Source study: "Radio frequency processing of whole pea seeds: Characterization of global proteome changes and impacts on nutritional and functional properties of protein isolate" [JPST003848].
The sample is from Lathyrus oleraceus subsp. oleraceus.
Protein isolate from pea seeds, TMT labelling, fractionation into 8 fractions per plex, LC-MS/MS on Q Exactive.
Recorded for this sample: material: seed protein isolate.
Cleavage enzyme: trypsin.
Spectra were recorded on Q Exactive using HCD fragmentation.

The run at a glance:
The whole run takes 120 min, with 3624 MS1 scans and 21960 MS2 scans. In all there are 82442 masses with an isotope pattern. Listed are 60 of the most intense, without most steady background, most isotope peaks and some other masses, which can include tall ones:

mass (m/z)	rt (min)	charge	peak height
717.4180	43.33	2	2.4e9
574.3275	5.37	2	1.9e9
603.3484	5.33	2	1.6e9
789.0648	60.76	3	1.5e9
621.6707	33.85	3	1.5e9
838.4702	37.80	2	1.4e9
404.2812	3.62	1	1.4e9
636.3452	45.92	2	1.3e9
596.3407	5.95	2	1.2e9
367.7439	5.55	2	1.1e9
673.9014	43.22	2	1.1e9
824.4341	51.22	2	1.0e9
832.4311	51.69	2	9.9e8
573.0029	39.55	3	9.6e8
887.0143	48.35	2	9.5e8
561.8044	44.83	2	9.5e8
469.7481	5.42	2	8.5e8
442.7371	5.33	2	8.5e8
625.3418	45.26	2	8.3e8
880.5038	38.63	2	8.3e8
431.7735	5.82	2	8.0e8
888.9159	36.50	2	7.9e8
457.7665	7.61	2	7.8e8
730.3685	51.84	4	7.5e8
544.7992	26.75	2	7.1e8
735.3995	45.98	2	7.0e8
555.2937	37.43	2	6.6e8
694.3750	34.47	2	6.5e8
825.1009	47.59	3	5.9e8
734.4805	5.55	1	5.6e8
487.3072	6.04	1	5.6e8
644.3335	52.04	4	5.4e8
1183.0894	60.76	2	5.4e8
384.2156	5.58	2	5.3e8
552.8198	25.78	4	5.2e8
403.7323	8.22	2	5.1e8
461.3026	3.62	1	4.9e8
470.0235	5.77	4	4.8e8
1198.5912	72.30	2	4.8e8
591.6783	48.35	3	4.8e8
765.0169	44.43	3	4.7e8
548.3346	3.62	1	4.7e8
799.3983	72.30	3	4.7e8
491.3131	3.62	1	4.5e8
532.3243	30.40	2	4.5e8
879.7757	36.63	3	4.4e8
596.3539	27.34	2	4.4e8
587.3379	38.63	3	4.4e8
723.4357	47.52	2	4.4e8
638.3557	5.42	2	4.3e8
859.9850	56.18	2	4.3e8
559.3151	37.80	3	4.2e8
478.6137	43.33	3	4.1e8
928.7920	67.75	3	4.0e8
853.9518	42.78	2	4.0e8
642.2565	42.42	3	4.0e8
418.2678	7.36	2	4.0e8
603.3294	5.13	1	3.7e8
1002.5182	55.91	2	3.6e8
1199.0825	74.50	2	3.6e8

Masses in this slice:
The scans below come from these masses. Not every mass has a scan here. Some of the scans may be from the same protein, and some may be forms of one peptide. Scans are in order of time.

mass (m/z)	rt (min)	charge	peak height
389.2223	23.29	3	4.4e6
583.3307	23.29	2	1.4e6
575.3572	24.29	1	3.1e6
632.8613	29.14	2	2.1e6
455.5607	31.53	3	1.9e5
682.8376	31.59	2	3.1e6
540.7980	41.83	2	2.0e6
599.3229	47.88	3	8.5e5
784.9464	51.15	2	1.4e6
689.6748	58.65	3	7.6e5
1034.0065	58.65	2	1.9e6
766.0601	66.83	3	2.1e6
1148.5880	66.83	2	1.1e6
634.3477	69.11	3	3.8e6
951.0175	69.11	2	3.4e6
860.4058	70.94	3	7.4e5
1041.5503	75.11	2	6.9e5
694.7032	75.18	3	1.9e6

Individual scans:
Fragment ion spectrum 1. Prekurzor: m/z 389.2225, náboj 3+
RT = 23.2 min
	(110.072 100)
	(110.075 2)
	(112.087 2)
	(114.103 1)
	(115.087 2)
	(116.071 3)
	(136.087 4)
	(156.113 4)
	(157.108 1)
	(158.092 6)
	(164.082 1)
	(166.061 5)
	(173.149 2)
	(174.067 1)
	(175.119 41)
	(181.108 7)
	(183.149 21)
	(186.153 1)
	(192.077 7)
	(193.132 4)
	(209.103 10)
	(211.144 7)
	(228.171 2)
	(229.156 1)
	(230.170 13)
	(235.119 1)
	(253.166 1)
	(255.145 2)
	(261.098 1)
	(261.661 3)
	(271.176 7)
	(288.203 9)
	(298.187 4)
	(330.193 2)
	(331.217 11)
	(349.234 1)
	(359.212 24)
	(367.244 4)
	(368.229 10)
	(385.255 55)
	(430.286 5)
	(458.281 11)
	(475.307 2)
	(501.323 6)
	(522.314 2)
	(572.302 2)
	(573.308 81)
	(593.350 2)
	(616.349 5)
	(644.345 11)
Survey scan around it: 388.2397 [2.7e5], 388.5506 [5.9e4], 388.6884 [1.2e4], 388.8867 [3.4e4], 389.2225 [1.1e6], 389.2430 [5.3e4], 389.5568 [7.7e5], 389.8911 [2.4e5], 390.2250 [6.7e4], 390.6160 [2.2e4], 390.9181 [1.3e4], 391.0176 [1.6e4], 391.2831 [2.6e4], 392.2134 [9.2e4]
Annotated peaks: y1 +R 175.119 | y2 +I 288.203 | y3 +P 385.255 | y3++ 193.132 | y4 +H 522.314 | y4++ 261.661 | y5 +A 593.350 | b1 +[TMT6plex]-E 359.212 | b2 +V 458.281 | b3 +D 573.308 | b4 +A 644.345 | y1-H2O 157.108 | y1-NH3 158.092 | y2-NH3 271.176 | y3-H2O 367.244 | y3-NH3 368.229 | a1 331.217 | a2 430.286 | a4 616.349 | int. AH-CO 181.108 | int. PI-CO 183.149 | int. AH 209.103 | int. PI 211.144 | int. HP 235.119 | immonium H 110.072 | immonium R-NH3 112.087 | whole tag 230.170
Peptide: [TMT6plex]-EVDAHPIR
Posterior probability: 0.99
Protein: Pre-tRNA nuclear export protein (KIW84_010203, A0A9D5BB72)

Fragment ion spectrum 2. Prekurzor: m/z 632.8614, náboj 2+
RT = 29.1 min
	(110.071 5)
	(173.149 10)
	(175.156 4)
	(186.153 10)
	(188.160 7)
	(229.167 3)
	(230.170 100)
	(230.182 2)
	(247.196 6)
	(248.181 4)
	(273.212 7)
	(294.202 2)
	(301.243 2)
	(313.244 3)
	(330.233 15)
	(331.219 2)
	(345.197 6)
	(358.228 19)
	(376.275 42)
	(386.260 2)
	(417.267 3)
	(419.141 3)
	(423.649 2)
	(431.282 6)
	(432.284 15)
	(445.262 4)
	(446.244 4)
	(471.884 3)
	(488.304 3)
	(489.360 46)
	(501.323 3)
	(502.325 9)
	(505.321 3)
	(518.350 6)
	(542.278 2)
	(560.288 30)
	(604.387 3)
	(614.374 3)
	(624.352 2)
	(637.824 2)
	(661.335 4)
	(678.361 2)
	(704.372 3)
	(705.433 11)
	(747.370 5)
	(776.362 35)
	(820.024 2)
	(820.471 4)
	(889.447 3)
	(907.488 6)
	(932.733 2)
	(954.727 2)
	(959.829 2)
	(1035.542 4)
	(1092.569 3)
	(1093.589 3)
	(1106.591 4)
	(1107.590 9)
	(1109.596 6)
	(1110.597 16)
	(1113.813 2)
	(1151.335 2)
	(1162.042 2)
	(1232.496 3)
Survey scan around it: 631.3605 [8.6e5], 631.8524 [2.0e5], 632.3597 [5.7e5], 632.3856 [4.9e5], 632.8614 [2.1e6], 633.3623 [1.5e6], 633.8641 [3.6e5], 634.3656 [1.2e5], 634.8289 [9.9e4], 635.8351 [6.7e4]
Annotated peaks: y1 +K[TMT6plex] 376.275 | y2 +I 489.360 | y3 +D 604.387 | y4 +T 705.433 | y6 +SD 907.488 | b1 +[TMT6plex]-Q 358.228 | b2 +S 445.262 | b3 +D 560.288 | b4 +T 661.335 | b5 +D 776.362 | b6 +I 889.447 | b3-H2O 542.278 | a1 330.233 | a2 417.267 | p-NH3++ 624.352 | int. SDTD 419.141 | whole tag 230.170
Peptide: [TMT6plex]-QSDTDIK[TMT6plex]
Posterior probability: 0.99
Protein: Aquaporin PIP2-7 (PIP2-2, W0M6C5)

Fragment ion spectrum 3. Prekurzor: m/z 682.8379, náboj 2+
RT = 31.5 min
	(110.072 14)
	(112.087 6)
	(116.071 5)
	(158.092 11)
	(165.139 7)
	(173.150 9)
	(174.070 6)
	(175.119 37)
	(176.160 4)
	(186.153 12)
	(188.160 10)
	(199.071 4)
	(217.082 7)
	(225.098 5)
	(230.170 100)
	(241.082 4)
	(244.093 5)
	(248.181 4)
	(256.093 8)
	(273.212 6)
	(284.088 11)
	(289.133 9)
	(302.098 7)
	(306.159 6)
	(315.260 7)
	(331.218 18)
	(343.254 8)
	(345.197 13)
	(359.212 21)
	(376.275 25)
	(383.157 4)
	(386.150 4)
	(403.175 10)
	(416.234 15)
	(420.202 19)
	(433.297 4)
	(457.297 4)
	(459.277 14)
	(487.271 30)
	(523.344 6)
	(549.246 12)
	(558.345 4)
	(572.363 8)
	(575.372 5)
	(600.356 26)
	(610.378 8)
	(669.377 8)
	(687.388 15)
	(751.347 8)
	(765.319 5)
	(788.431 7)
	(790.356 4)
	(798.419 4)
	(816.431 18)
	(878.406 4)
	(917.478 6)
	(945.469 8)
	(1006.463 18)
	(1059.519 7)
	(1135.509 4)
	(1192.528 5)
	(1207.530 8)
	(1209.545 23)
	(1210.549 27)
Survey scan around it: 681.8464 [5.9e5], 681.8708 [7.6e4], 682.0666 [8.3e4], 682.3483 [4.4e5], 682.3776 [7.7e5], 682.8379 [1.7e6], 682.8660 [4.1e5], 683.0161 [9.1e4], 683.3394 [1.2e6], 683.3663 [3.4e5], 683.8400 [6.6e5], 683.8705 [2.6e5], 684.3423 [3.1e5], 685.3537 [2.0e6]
Annotated peaks: y1 +R 175.119 | y2 +M 306.159 | y3 +N 420.202 | y4 +E 549.246 | y6 +SE 765.319 | y7 +L 878.406 | y9 +GA 1006.463 | b1 +[TMT6plex]-E 359.212 | b2 +G 416.234 | b3 +A 487.271 | b4 +L 600.356 | b5 +S 687.388 | b6 +E 816.431 | b7 +E 945.469 | b8 +N 1059.519 | y1-NH3 158.092 | y2-NH3 289.133 | y3-NH3 403.175 | b5-H2O 669.377 | b6-H2O 798.419 | a1 331.218 | a3 459.277 | a4 572.363 | a6 788.431 | a7 917.478 | int. SE-H2O 199.071 | int. SE 217.082 | int. EN 244.093 | immonium R-NH3 112.087 | whole tag 230.170
Peptide: [TMT6plex]-EGALSEENMR
Posterior probability: 0.99
Protein: Pre-tRNA nuclear export protein (KIW84_010203, A0A9D5BB72)

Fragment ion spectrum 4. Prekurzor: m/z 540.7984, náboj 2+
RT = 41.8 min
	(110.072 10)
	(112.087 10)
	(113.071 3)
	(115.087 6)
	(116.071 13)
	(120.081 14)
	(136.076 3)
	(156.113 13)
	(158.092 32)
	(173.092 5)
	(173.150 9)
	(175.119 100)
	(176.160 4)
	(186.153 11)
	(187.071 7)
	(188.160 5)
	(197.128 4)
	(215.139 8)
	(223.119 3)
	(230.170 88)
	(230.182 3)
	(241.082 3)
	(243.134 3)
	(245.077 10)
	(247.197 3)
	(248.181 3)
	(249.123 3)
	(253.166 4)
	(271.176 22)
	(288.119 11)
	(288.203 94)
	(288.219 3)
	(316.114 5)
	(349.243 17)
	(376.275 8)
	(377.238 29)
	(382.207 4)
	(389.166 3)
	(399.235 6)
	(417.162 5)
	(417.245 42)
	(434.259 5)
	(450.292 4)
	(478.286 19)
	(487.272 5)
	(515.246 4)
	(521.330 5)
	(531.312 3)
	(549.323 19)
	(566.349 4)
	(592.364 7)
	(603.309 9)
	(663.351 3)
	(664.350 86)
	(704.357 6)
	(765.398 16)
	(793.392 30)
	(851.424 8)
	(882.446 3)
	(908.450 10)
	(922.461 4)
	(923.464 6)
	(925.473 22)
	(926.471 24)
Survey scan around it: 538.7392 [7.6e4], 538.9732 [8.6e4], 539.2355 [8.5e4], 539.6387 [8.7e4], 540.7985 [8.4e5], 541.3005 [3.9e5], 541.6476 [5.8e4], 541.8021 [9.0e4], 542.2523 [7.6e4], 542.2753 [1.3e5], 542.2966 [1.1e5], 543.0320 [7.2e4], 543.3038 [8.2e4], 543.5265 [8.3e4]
Annotated peaks: y1 +R 175.119 | y2 +L 288.203 | y3 +E 417.245 | y5 +AD 603.309 | y6 +T 704.357 | b1 +[TMT6plex]-F 377.238 | b2 +T 478.286 | b3 +A 549.323 | b4 +D 664.350 | b5 +E 793.392 | y1-NH3 158.092 | y2-NH3 271.176 | y3-H2O 399.235 | y4-NH3 515.246 | b3-H2O 531.312 | a1 349.243 | a2 450.292 | a3 521.330 | a5 765.398 | int. TA 173.092 | int. AD 187.071 | int. EL-CO 215.139 | int. EL 243.134 | int. DE 245.077 | int. TAD 288.119 | int. ADE 316.114 | int. TADE 417.162 | immonium R-NH3 112.087 | immonium F 120.081 | whole tag 230.170
Peptide: [TMT6plex]-FTADELR
Posterior probability: 0.99
Protein: Pre-tRNA nuclear export protein (KIW84_010203, A0A9D5BB72)

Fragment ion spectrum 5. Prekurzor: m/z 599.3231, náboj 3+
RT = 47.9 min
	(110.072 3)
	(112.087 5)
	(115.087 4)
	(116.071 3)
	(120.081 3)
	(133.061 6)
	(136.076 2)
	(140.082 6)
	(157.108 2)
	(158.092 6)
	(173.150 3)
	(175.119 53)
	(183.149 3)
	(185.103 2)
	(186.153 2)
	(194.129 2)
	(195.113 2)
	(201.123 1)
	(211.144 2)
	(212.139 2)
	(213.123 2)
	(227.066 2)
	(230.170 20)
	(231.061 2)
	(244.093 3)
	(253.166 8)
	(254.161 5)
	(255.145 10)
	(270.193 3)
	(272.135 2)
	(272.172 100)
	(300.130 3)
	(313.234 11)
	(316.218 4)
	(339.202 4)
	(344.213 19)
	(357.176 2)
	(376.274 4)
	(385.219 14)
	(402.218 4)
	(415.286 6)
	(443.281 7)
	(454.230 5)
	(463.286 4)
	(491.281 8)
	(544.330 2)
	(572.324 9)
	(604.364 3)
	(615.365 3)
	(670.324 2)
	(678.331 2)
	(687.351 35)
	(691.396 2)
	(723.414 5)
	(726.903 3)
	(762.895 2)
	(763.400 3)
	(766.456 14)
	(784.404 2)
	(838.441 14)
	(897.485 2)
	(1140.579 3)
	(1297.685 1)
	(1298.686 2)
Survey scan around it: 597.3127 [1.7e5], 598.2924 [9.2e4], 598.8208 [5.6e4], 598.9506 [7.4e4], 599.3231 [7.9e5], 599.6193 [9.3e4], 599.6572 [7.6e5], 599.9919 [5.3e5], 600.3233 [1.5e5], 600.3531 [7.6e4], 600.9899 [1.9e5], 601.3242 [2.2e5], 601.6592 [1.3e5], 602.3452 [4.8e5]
Annotated peaks: y1 +R 175.119 | y2 +P 272.172 | b1 +[TMT6plex]-N 344.213 | b2 +V 443.281 | b3 +E 572.324 | b4 +D 687.351 | b5 +P 784.404 | b6 +L 897.485 | b8 +QD 1140.579 | b11++ +IRD 762.895 | y1-H2O 157.108 | y1-NH3 158.092 | y2-H2O 254.161 | y2-NH3 255.145 | b4-NH3 670.324 | a1 316.218 | a2 415.286 | a3 544.330 | int. PL-CO 183.149 | int. PL 211.144 | int. QD 244.093 | int. IR 270.193 | int. RD 272.135 | int. PLQ 339.202 | int. LQD 357.176 | int. DIR 385.219 | int. DPLQ 454.230 | int. PLQDIR 723.414 | immonium R-NH3 112.087 | whole tag 230.170 | b11++ 13C 763.400
Peptide: [TMT6plex]-NVEDPLQDIRDPR
Posterior probability: 0.99
Protein: Importin N-terminal domain-containing protein (KIW84_045479, A0A9D4XN97)

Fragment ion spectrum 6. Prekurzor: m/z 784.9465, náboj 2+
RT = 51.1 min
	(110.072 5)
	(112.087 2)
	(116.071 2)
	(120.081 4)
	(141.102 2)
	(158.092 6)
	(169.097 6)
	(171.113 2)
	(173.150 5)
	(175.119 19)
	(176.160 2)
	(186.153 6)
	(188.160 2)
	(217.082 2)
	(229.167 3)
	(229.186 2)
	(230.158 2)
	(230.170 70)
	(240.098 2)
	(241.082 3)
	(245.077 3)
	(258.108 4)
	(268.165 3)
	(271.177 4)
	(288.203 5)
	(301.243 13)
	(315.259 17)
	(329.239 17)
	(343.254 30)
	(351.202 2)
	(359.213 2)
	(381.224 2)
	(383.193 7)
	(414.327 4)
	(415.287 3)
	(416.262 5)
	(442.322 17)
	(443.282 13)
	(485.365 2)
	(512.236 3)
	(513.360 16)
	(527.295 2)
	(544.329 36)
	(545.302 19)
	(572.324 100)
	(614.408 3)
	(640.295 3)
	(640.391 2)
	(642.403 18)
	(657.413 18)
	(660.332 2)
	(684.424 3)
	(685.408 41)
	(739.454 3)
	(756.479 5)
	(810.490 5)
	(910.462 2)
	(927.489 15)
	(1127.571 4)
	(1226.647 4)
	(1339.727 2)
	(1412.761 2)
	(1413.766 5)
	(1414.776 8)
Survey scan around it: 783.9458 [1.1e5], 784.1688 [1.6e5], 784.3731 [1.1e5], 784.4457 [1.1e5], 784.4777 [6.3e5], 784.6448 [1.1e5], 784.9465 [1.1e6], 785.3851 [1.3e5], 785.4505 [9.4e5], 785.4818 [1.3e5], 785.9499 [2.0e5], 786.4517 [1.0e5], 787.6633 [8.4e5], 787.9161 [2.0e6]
Annotated peaks: y1 +R 175.119 | y2 +I 288.203 | y3 +Q 416.262 | y4 +E 545.302 | y5 +D 660.332 | y8 +PAV 927.489 | y10 +AE 1127.571 | y11 +V 1226.647 | b1 +[TMT6plex]-L 343.254 | b2 +V 442.322 | b3 +A 513.360 | b4 +E 642.403 | b5 +P 739.454 | b6 +A 810.490 | y1-NH3 158.092 | y2-NH3 271.177 | y4-H2O 527.295 | y8-NH3 910.462 | a1 315.259 | a2 414.327 | a3 485.365 | a4 614.408 | int. PAV 268.165 | int. PAVD 383.193 | int. PAVDE 512.236 | int. PAVDEQ 640.295 | immonium R-NH3 112.087 | whole tag 230.170
Peptide: [TMT6plex]-LVAEPAVDEQIR
Posterior probability: 0.99
Protein: Importin N-terminal domain-containing protein (KIW84_045479, A0A9D4XN97)

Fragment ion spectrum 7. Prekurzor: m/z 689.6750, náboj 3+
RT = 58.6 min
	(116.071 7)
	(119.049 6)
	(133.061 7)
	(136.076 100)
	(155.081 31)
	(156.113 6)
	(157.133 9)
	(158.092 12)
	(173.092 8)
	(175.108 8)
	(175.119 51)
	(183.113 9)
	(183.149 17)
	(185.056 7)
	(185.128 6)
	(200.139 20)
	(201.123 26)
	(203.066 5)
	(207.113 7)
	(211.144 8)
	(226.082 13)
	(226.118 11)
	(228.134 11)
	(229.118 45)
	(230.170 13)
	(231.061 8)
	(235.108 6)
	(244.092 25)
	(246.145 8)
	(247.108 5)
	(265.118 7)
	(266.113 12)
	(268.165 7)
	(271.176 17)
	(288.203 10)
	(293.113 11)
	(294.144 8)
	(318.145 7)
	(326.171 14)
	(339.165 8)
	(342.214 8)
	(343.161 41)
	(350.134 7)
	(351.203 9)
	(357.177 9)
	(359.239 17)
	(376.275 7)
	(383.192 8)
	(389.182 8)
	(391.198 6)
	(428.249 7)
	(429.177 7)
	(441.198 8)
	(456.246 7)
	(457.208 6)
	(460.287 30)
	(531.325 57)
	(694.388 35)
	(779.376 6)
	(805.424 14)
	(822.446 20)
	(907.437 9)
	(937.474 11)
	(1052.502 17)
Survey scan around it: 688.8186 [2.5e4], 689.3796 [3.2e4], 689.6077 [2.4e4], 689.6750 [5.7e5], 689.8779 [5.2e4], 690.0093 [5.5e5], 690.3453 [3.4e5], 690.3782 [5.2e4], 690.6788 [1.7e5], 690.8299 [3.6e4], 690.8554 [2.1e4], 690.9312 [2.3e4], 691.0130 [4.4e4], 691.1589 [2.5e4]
Annotated peaks: y1 +R 175.119 | y2 +I 288.203 | y3 +A 359.239 | y4 +T 460.287 | y5 +A 531.325 | y6 +Y 694.388 | y7 +Q 822.446 | y8 +D 937.474 | y9 +D 1052.502 | b2 +VE 229.118 | b3 +N 343.161 | b4 +L 456.246 | y1-NH3 158.092 | y2-NH3 271.176 | y3-NH3 342.214 | y7-NH3 805.424 | a2 201.123 | a4 428.249 | int. GP 155.081 | int. AI-CO 157.133 | int. AT 173.092 | int. PL-CO 183.149 | int. AI 185.128 | int. NL-CO 200.139 | int. DD-CO 203.066 | int. YA-CO 207.113 | int. PL 211.144 | int. EN-H2O 226.082 | int. NL 228.134 | int. DD 231.061 | int. YA 235.108 | int. EN 244.092 | int. YE-CO 265.118 | int. GPL 268.165 | int. YE 293.113 | int. PLD 326.171 | int. ENL-H2O 339.165 | int. YEG 350.134 | int. ENL 357.177 | int. GPLD 383.192 | int. NLY 391.198 | int. PLDD 441.198 | immonium Y 136.076
Peptide: VENLYEGPLDDQYATAIR
Posterior probability: 0.99
Protein: Pre-tRNA nuclear export protein (KIW84_010203, A0A9D5BB72)

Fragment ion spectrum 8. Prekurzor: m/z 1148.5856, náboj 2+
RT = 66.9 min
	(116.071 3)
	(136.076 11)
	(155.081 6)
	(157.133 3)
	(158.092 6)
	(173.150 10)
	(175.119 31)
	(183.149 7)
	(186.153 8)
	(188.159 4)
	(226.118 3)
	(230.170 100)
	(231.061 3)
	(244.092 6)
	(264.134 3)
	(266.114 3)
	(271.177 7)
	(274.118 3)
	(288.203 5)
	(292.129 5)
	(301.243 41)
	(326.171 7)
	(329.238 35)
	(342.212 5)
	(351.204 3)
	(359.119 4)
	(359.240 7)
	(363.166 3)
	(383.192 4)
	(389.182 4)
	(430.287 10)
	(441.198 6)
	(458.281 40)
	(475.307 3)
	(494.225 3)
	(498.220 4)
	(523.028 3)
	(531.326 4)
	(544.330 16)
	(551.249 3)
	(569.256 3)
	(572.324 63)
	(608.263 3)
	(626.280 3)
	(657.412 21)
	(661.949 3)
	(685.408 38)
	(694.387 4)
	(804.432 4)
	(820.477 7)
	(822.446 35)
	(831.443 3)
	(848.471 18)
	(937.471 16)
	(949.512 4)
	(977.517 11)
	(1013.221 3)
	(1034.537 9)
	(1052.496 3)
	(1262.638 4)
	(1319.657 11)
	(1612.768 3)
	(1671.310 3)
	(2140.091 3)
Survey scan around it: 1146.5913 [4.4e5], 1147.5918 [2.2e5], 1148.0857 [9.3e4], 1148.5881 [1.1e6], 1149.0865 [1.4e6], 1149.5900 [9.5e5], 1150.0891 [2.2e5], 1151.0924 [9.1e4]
Compared with scan 7, this peptide measures about 229.15 Da heavier. Recurring here: that scan's y1, y2, y3, y5, y6, y7, y8 and y9. Moved by the same mass: scan 7's b2 to 458.281, b3 to 572.324, b4 to 685.408.
Annotated peaks: y1 +R 175.119 | y2 +I 288.203 | y3 +A 359.240 | y5 +AT 531.326 | y6 +Y 694.387 | y7 +Q 822.446 | y8 +D 937.471 | y9 +D 1052.496 | y11 +PL 1262.638 | y12 +G 1319.657 | b1 +[TMT6plex]-V 329.238 | b2 +E 458.281 | b3 +N 572.324 | b4 +L 685.408 | b5 +Y 848.471 | b6 +E 977.517 | b7 +G 1034.537 | y1-NH3 158.092 | y2-NH3 271.177 | y3-NH3 342.212 | y7-H2O 804.432 | b5-NH3 831.443 | a1 301.243 | a2 430.287 | a3 544.330 | a4 657.412 | a5 820.477 | a6 949.512 | int. GP 155.081 | int. DD 231.061 | int. EN 244.092 | int. QY-CO 264.134 | int. QY 292.129 | int. PLD 326.171 | int. DDQ 359.119 | int. QYA 363.166 | int. GPLD 383.192 | int. PLDD 441.198 | int. PLDDQ 569.256 | immonium Y 136.076 | whole tag 230.170
Peptide: [TMT6plex]-VENLYEGPLDDQYATAIR
Posterior probability: 0.99
Protein: Pre-tRNA nuclear export protein (KIW84_010203, A0A9D5BB72)

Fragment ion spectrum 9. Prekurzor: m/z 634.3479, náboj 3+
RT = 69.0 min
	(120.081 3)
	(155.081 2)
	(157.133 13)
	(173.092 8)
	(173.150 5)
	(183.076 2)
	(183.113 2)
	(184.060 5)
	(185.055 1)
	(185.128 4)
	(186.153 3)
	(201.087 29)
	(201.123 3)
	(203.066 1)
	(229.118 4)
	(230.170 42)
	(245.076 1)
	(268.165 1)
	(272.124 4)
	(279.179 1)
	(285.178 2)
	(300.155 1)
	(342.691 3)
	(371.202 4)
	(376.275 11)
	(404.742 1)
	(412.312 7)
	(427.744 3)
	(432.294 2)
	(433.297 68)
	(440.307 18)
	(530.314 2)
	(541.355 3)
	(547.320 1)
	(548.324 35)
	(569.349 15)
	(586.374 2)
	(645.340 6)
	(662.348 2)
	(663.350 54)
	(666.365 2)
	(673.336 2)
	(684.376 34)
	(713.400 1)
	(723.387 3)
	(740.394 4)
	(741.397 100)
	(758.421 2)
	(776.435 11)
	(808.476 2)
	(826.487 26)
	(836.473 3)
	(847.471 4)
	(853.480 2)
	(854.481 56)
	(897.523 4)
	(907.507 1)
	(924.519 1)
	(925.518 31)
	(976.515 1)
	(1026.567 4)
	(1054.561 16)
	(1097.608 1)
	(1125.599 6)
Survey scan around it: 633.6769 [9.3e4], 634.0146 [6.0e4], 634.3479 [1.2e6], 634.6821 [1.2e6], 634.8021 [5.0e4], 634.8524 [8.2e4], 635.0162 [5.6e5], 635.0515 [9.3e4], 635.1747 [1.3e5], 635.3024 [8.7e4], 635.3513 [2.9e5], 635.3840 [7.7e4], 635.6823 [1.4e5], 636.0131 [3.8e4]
Annotated peaks: y1 +K[TMT6plex] 376.275 | y2 +G 433.297 | y3 +D 548.324 | y4 +D 663.350 | y5 +I 776.435 | y6 +A 847.471 | y7 +E 976.515 | b2 +[TMT6plex]-PL 440.307 | b3 +E 569.349 | b4 +D 684.376 | b5 +G 741.397 | b6 +L 854.481 | b7 +A 925.518 | b8 +E 1054.561 | b9 +A 1125.599 | y3-H2O 530.314 | y4-H2O 645.340 | y5-H2O 758.421 | b4-H2O 666.365 | b5-H2O 723.387 | b6-H2O 836.473 | b7-H2O 907.507 | a2 412.312 | a3 541.355 | a5 713.400 | a6 826.487 | a7 897.523 | a8 1026.567 | a9 1097.608 | int. LA-CO 157.133 | int. AE-CO 173.092 | int. AE-H2O 183.076 | int. LA 185.128 | int. AE 201.087 | int. ID-CO 201.123 | int. ID 229.118 | int. ED 245.076 | int. AEA 272.124 | int. AID 300.155 | whole tag 230.170
Peptide: [TMT6plex]-PLEDGLAEAIDDGK[TMT6plex]
Posterior probability: 0.99
Protein: Pre-tRNA nuclear export protein (KIW84_010203, A0A9D5BB72)

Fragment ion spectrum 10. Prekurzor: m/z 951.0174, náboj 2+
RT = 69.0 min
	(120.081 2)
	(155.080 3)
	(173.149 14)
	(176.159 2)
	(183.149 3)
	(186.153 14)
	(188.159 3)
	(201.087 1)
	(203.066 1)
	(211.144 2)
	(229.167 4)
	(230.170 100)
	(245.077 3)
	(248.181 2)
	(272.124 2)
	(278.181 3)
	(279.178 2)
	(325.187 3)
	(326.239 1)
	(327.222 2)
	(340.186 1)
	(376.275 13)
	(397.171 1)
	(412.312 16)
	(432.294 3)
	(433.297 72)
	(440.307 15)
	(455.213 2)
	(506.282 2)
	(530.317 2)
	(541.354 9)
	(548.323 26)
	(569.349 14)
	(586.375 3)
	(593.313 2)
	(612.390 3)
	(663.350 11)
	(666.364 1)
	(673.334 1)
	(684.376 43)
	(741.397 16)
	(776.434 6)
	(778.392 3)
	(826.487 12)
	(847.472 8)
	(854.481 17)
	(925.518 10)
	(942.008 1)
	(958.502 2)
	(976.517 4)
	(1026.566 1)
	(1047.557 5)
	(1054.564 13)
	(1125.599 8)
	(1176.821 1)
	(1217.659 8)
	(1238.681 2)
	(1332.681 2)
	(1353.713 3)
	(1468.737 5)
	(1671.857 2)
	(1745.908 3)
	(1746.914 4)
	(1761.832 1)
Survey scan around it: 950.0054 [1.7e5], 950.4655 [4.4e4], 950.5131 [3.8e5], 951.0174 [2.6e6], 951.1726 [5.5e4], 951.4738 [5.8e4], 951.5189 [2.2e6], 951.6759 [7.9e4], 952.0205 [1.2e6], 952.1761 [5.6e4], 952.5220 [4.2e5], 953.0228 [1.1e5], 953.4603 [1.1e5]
Same neutral mass as scan 9, at another charge and at about the same time. Recurring here: scan 9's b9, y1, y2, y3, y4, y5, y6 and y7.
Annotated peaks: y1 +K[TMT6plex] 376.275 | y2 +G 433.297 | y3 +D 548.323 | y4 +D 663.350 | y5 +I 776.434 | y6 +A 847.472 | y7 +E 976.517 | y8 +A 1047.557 | y10 +GL 1217.659 | y11 +D 1332.681 | b1 +[TMT6plex]-P 327.222 | b2 +L 440.307 | b3 +E 569.349 | b4 +D 684.376 | b5 +G 741.397 | b6 +L 854.481 | b7 +A 925.518 | b8 +E 1054.564 | b9 +A 1125.599 | b10 +I 1238.681 | b11 +D 1353.713 | b12 +D 1468.737 | y3-H2O 530.317 | y7-H2O 958.502 | b4-H2O 666.364 | a2 412.312 | a3 541.354 | a6 826.487 | a8 1026.566 | p-H2O++ 942.008 | int. AE 201.087 | int. ED 245.077 | int. AEA 272.124 | whole tag 230.170
Peptide: [TMT6plex]-PLEDGLAEAIDDGK[TMT6plex]
Posterior probability: 0.99
Protein: Pre-tRNA nuclear export protein (KIW84_010203, A0A9D5BB72)

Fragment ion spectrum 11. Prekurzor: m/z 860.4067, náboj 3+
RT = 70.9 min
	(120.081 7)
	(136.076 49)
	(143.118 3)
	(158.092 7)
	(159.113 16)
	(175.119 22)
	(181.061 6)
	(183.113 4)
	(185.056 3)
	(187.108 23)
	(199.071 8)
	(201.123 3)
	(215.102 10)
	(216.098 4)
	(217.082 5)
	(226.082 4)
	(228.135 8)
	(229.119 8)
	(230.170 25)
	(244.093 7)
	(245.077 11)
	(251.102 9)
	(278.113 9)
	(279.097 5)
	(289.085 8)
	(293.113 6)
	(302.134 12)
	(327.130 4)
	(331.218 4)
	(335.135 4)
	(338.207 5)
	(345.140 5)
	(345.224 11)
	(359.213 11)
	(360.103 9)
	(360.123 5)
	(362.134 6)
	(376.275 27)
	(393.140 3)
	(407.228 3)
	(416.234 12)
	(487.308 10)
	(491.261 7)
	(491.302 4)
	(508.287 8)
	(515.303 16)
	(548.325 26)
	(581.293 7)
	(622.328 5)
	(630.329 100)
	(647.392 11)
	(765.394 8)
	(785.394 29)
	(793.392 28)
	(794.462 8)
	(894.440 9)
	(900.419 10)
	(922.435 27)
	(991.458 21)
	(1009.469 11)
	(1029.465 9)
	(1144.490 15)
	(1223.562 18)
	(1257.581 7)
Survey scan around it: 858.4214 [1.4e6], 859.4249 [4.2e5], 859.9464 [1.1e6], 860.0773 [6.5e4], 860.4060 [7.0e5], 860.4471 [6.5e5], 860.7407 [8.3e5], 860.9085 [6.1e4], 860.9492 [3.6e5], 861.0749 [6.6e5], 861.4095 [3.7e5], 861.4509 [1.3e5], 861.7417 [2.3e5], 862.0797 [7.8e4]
Annotated peaks: y1 +R 175.119 | y3 +GL 345.224 | y4 +Y 508.287 | y5 +N 622.328 | y6 +Y 785.394 | y7 +D 900.419 | y8 +E 1029.465 | y9 +D 1144.490 | y10 +L 1257.581 | b1 +[TMT6plex]-E 359.213 | b2 +G 416.234 | b3 +V 515.303 | b4 +D 630.329 | b5 +Y 793.392 | b6 +E 922.435 | b7 +S 1009.469 | b9 +VD 1223.562 | y1-NH3 158.092 | y4-NH3 491.261 | b7-H2O 991.458 | a1 331.218 | a3 487.308 | a5 765.394 | a6 894.440 | int. SV-CO 159.113 | int. SV 187.108 | int. ES-H2O 199.071 | int. LD-CO 201.123 | int. VD 215.102 | int. ES 217.082 | int. LD 229.119 | int. DE 245.077 | int. DY-CO 251.102 | int. YN 278.113 | int. DY 279.097 | int. YE 293.113 | int. SVD 302.134 | int. NYG 335.135 | int. DED 360.103 | int. DYN 393.140 | immonium Y 136.076 | whole tag 230.170
Peptide: [TMT6plex]-EGVDYESVDVLDEDYNYGLR
Posterior probability: 0.99
Protein: Bifunctional monothiol glutaredoxin-S16 (KIW84_076692, A0A9D4VYI3)

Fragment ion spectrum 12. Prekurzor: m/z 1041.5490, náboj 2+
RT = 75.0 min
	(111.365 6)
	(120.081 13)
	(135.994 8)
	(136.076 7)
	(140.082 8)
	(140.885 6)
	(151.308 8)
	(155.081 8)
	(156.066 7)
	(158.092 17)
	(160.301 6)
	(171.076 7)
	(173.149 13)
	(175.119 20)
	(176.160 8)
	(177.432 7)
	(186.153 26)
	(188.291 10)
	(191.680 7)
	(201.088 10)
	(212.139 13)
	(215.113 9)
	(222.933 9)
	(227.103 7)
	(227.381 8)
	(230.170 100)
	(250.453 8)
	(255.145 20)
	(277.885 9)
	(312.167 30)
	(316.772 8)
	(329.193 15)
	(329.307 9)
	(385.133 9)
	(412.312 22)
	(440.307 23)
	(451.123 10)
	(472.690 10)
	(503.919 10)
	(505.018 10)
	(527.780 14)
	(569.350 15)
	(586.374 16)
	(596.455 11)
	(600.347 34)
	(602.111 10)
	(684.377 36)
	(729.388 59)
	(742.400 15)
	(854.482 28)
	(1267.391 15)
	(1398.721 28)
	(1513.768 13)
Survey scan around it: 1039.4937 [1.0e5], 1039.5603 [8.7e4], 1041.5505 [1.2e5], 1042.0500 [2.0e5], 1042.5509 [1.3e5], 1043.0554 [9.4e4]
Annotated peaks: y1 +R 175.119 | y3 +GP 329.193 | y6 +GTI 600.347 | y7 +E 729.388 | y14 1398.721 | b2 +[TMT6plex]-PL 440.307 | b3 +E 569.350 | b4 +D 684.377 | b6 +GL 854.482 | y1-NH3 158.092 | y2-NH3 255.145 | y3-NH3 312.167 | a2 412.312 | int. GP 155.081 | int. AE 201.088 | whole tag 230.170
Peptide: [TMT6plex]-PLEDGLAEAIDEGTIGPR
Posterior probability: 0.90
Protein: a variant or close relative of Pre-tRNA nuclear export protein (KIW84_010203, A0A9D5BB72)

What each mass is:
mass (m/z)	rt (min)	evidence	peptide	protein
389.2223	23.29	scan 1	[TMT6plex]-EVDAHPIR	Pre-tRNA nuclear export protein (A0A9D5BB72)
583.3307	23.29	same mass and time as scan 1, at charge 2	[TMT6plex]-EVDAHPIR	Pre-tRNA nuclear export protein (A0A9D5BB72)
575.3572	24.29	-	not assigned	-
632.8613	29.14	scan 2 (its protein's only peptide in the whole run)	[TMT6plex]-QSDTDIK[TMT6plex]	PIP2-2 (rests on one peptide)
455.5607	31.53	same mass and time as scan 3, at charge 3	[TMT6plex]-EGALSEENMR	Pre-tRNA nuclear export protein (A0A9D5BB72)
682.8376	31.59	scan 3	[TMT6plex]-EGALSEENMR	Pre-tRNA nuclear export protein (A0A9D5BB72)
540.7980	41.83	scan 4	[TMT6plex]-FTADELR	Pre-tRNA nuclear export protein (A0A9D5BB72)
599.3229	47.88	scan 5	[TMT6plex]-NVEDPLQDIRDPR	Importin N-terminal domain-containing protein (A0A9D4XN97)
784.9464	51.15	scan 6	[TMT6plex]-LVAEPAVDEQIR	Importin N-terminal domain-containing protein (A0A9D4XN97)
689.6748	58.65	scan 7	VENLYEGPLDDQYATAIR	Pre-tRNA nuclear export protein (A0A9D5BB72)
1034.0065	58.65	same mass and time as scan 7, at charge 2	VENLYEGPLDDQYATAIR	Pre-tRNA nuclear export protein (A0A9D5BB72)
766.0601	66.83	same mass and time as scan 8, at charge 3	[TMT6plex]-VENLYEGPLDDQYATAIR	Pre-tRNA nuclear export protein (A0A9D5BB72)
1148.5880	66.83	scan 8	[TMT6plex]-VENLYEGPLDDQYATAIR	Pre-tRNA nuclear export protein (A0A9D5BB72)
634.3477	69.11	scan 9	[TMT6plex]-PLEDGLAEAIDDGK[TMT6plex]	Pre-tRNA nuclear export protein (A0A9D5BB72)
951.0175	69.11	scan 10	[TMT6plex]-PLEDGLAEAIDDGK[TMT6plex]	Pre-tRNA nuclear export protein (A0A9D5BB72)
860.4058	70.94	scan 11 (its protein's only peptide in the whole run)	[TMT6plex]-EGVDYESVDVLDEDYNYGLR	Bifunctional monothiol glutaredoxin-S16 (A0A9D4VYI3) (rests on one peptide)
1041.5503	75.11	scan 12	[TMT6plex]-PLEDGLAEAIDEGTIGPR	a variant or close relative of Pre-tRNA nuclear export protein (A0A9D5BB72)
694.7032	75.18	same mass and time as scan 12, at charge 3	[TMT6plex]-PLEDGLAEAIDEGTIGPR	a variant or close relative of Pre-tRNA nuclear export protein (A0A9D5BB72)

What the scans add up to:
- Scans 1, 3, 4, 7, 8, 9, 10 and 12: 6 peptides of Pre-tRNA nuclear export protein (KIW84_010203, A0A9D5BB72) or of its close relatives.
- Scans 5 and 6: 2 peptides of Importin N-terminal domain-containing protein (KIW84_045479, A0A9D4XN97). These scans cover residues 49-60 and 912-924 of its 970 residues.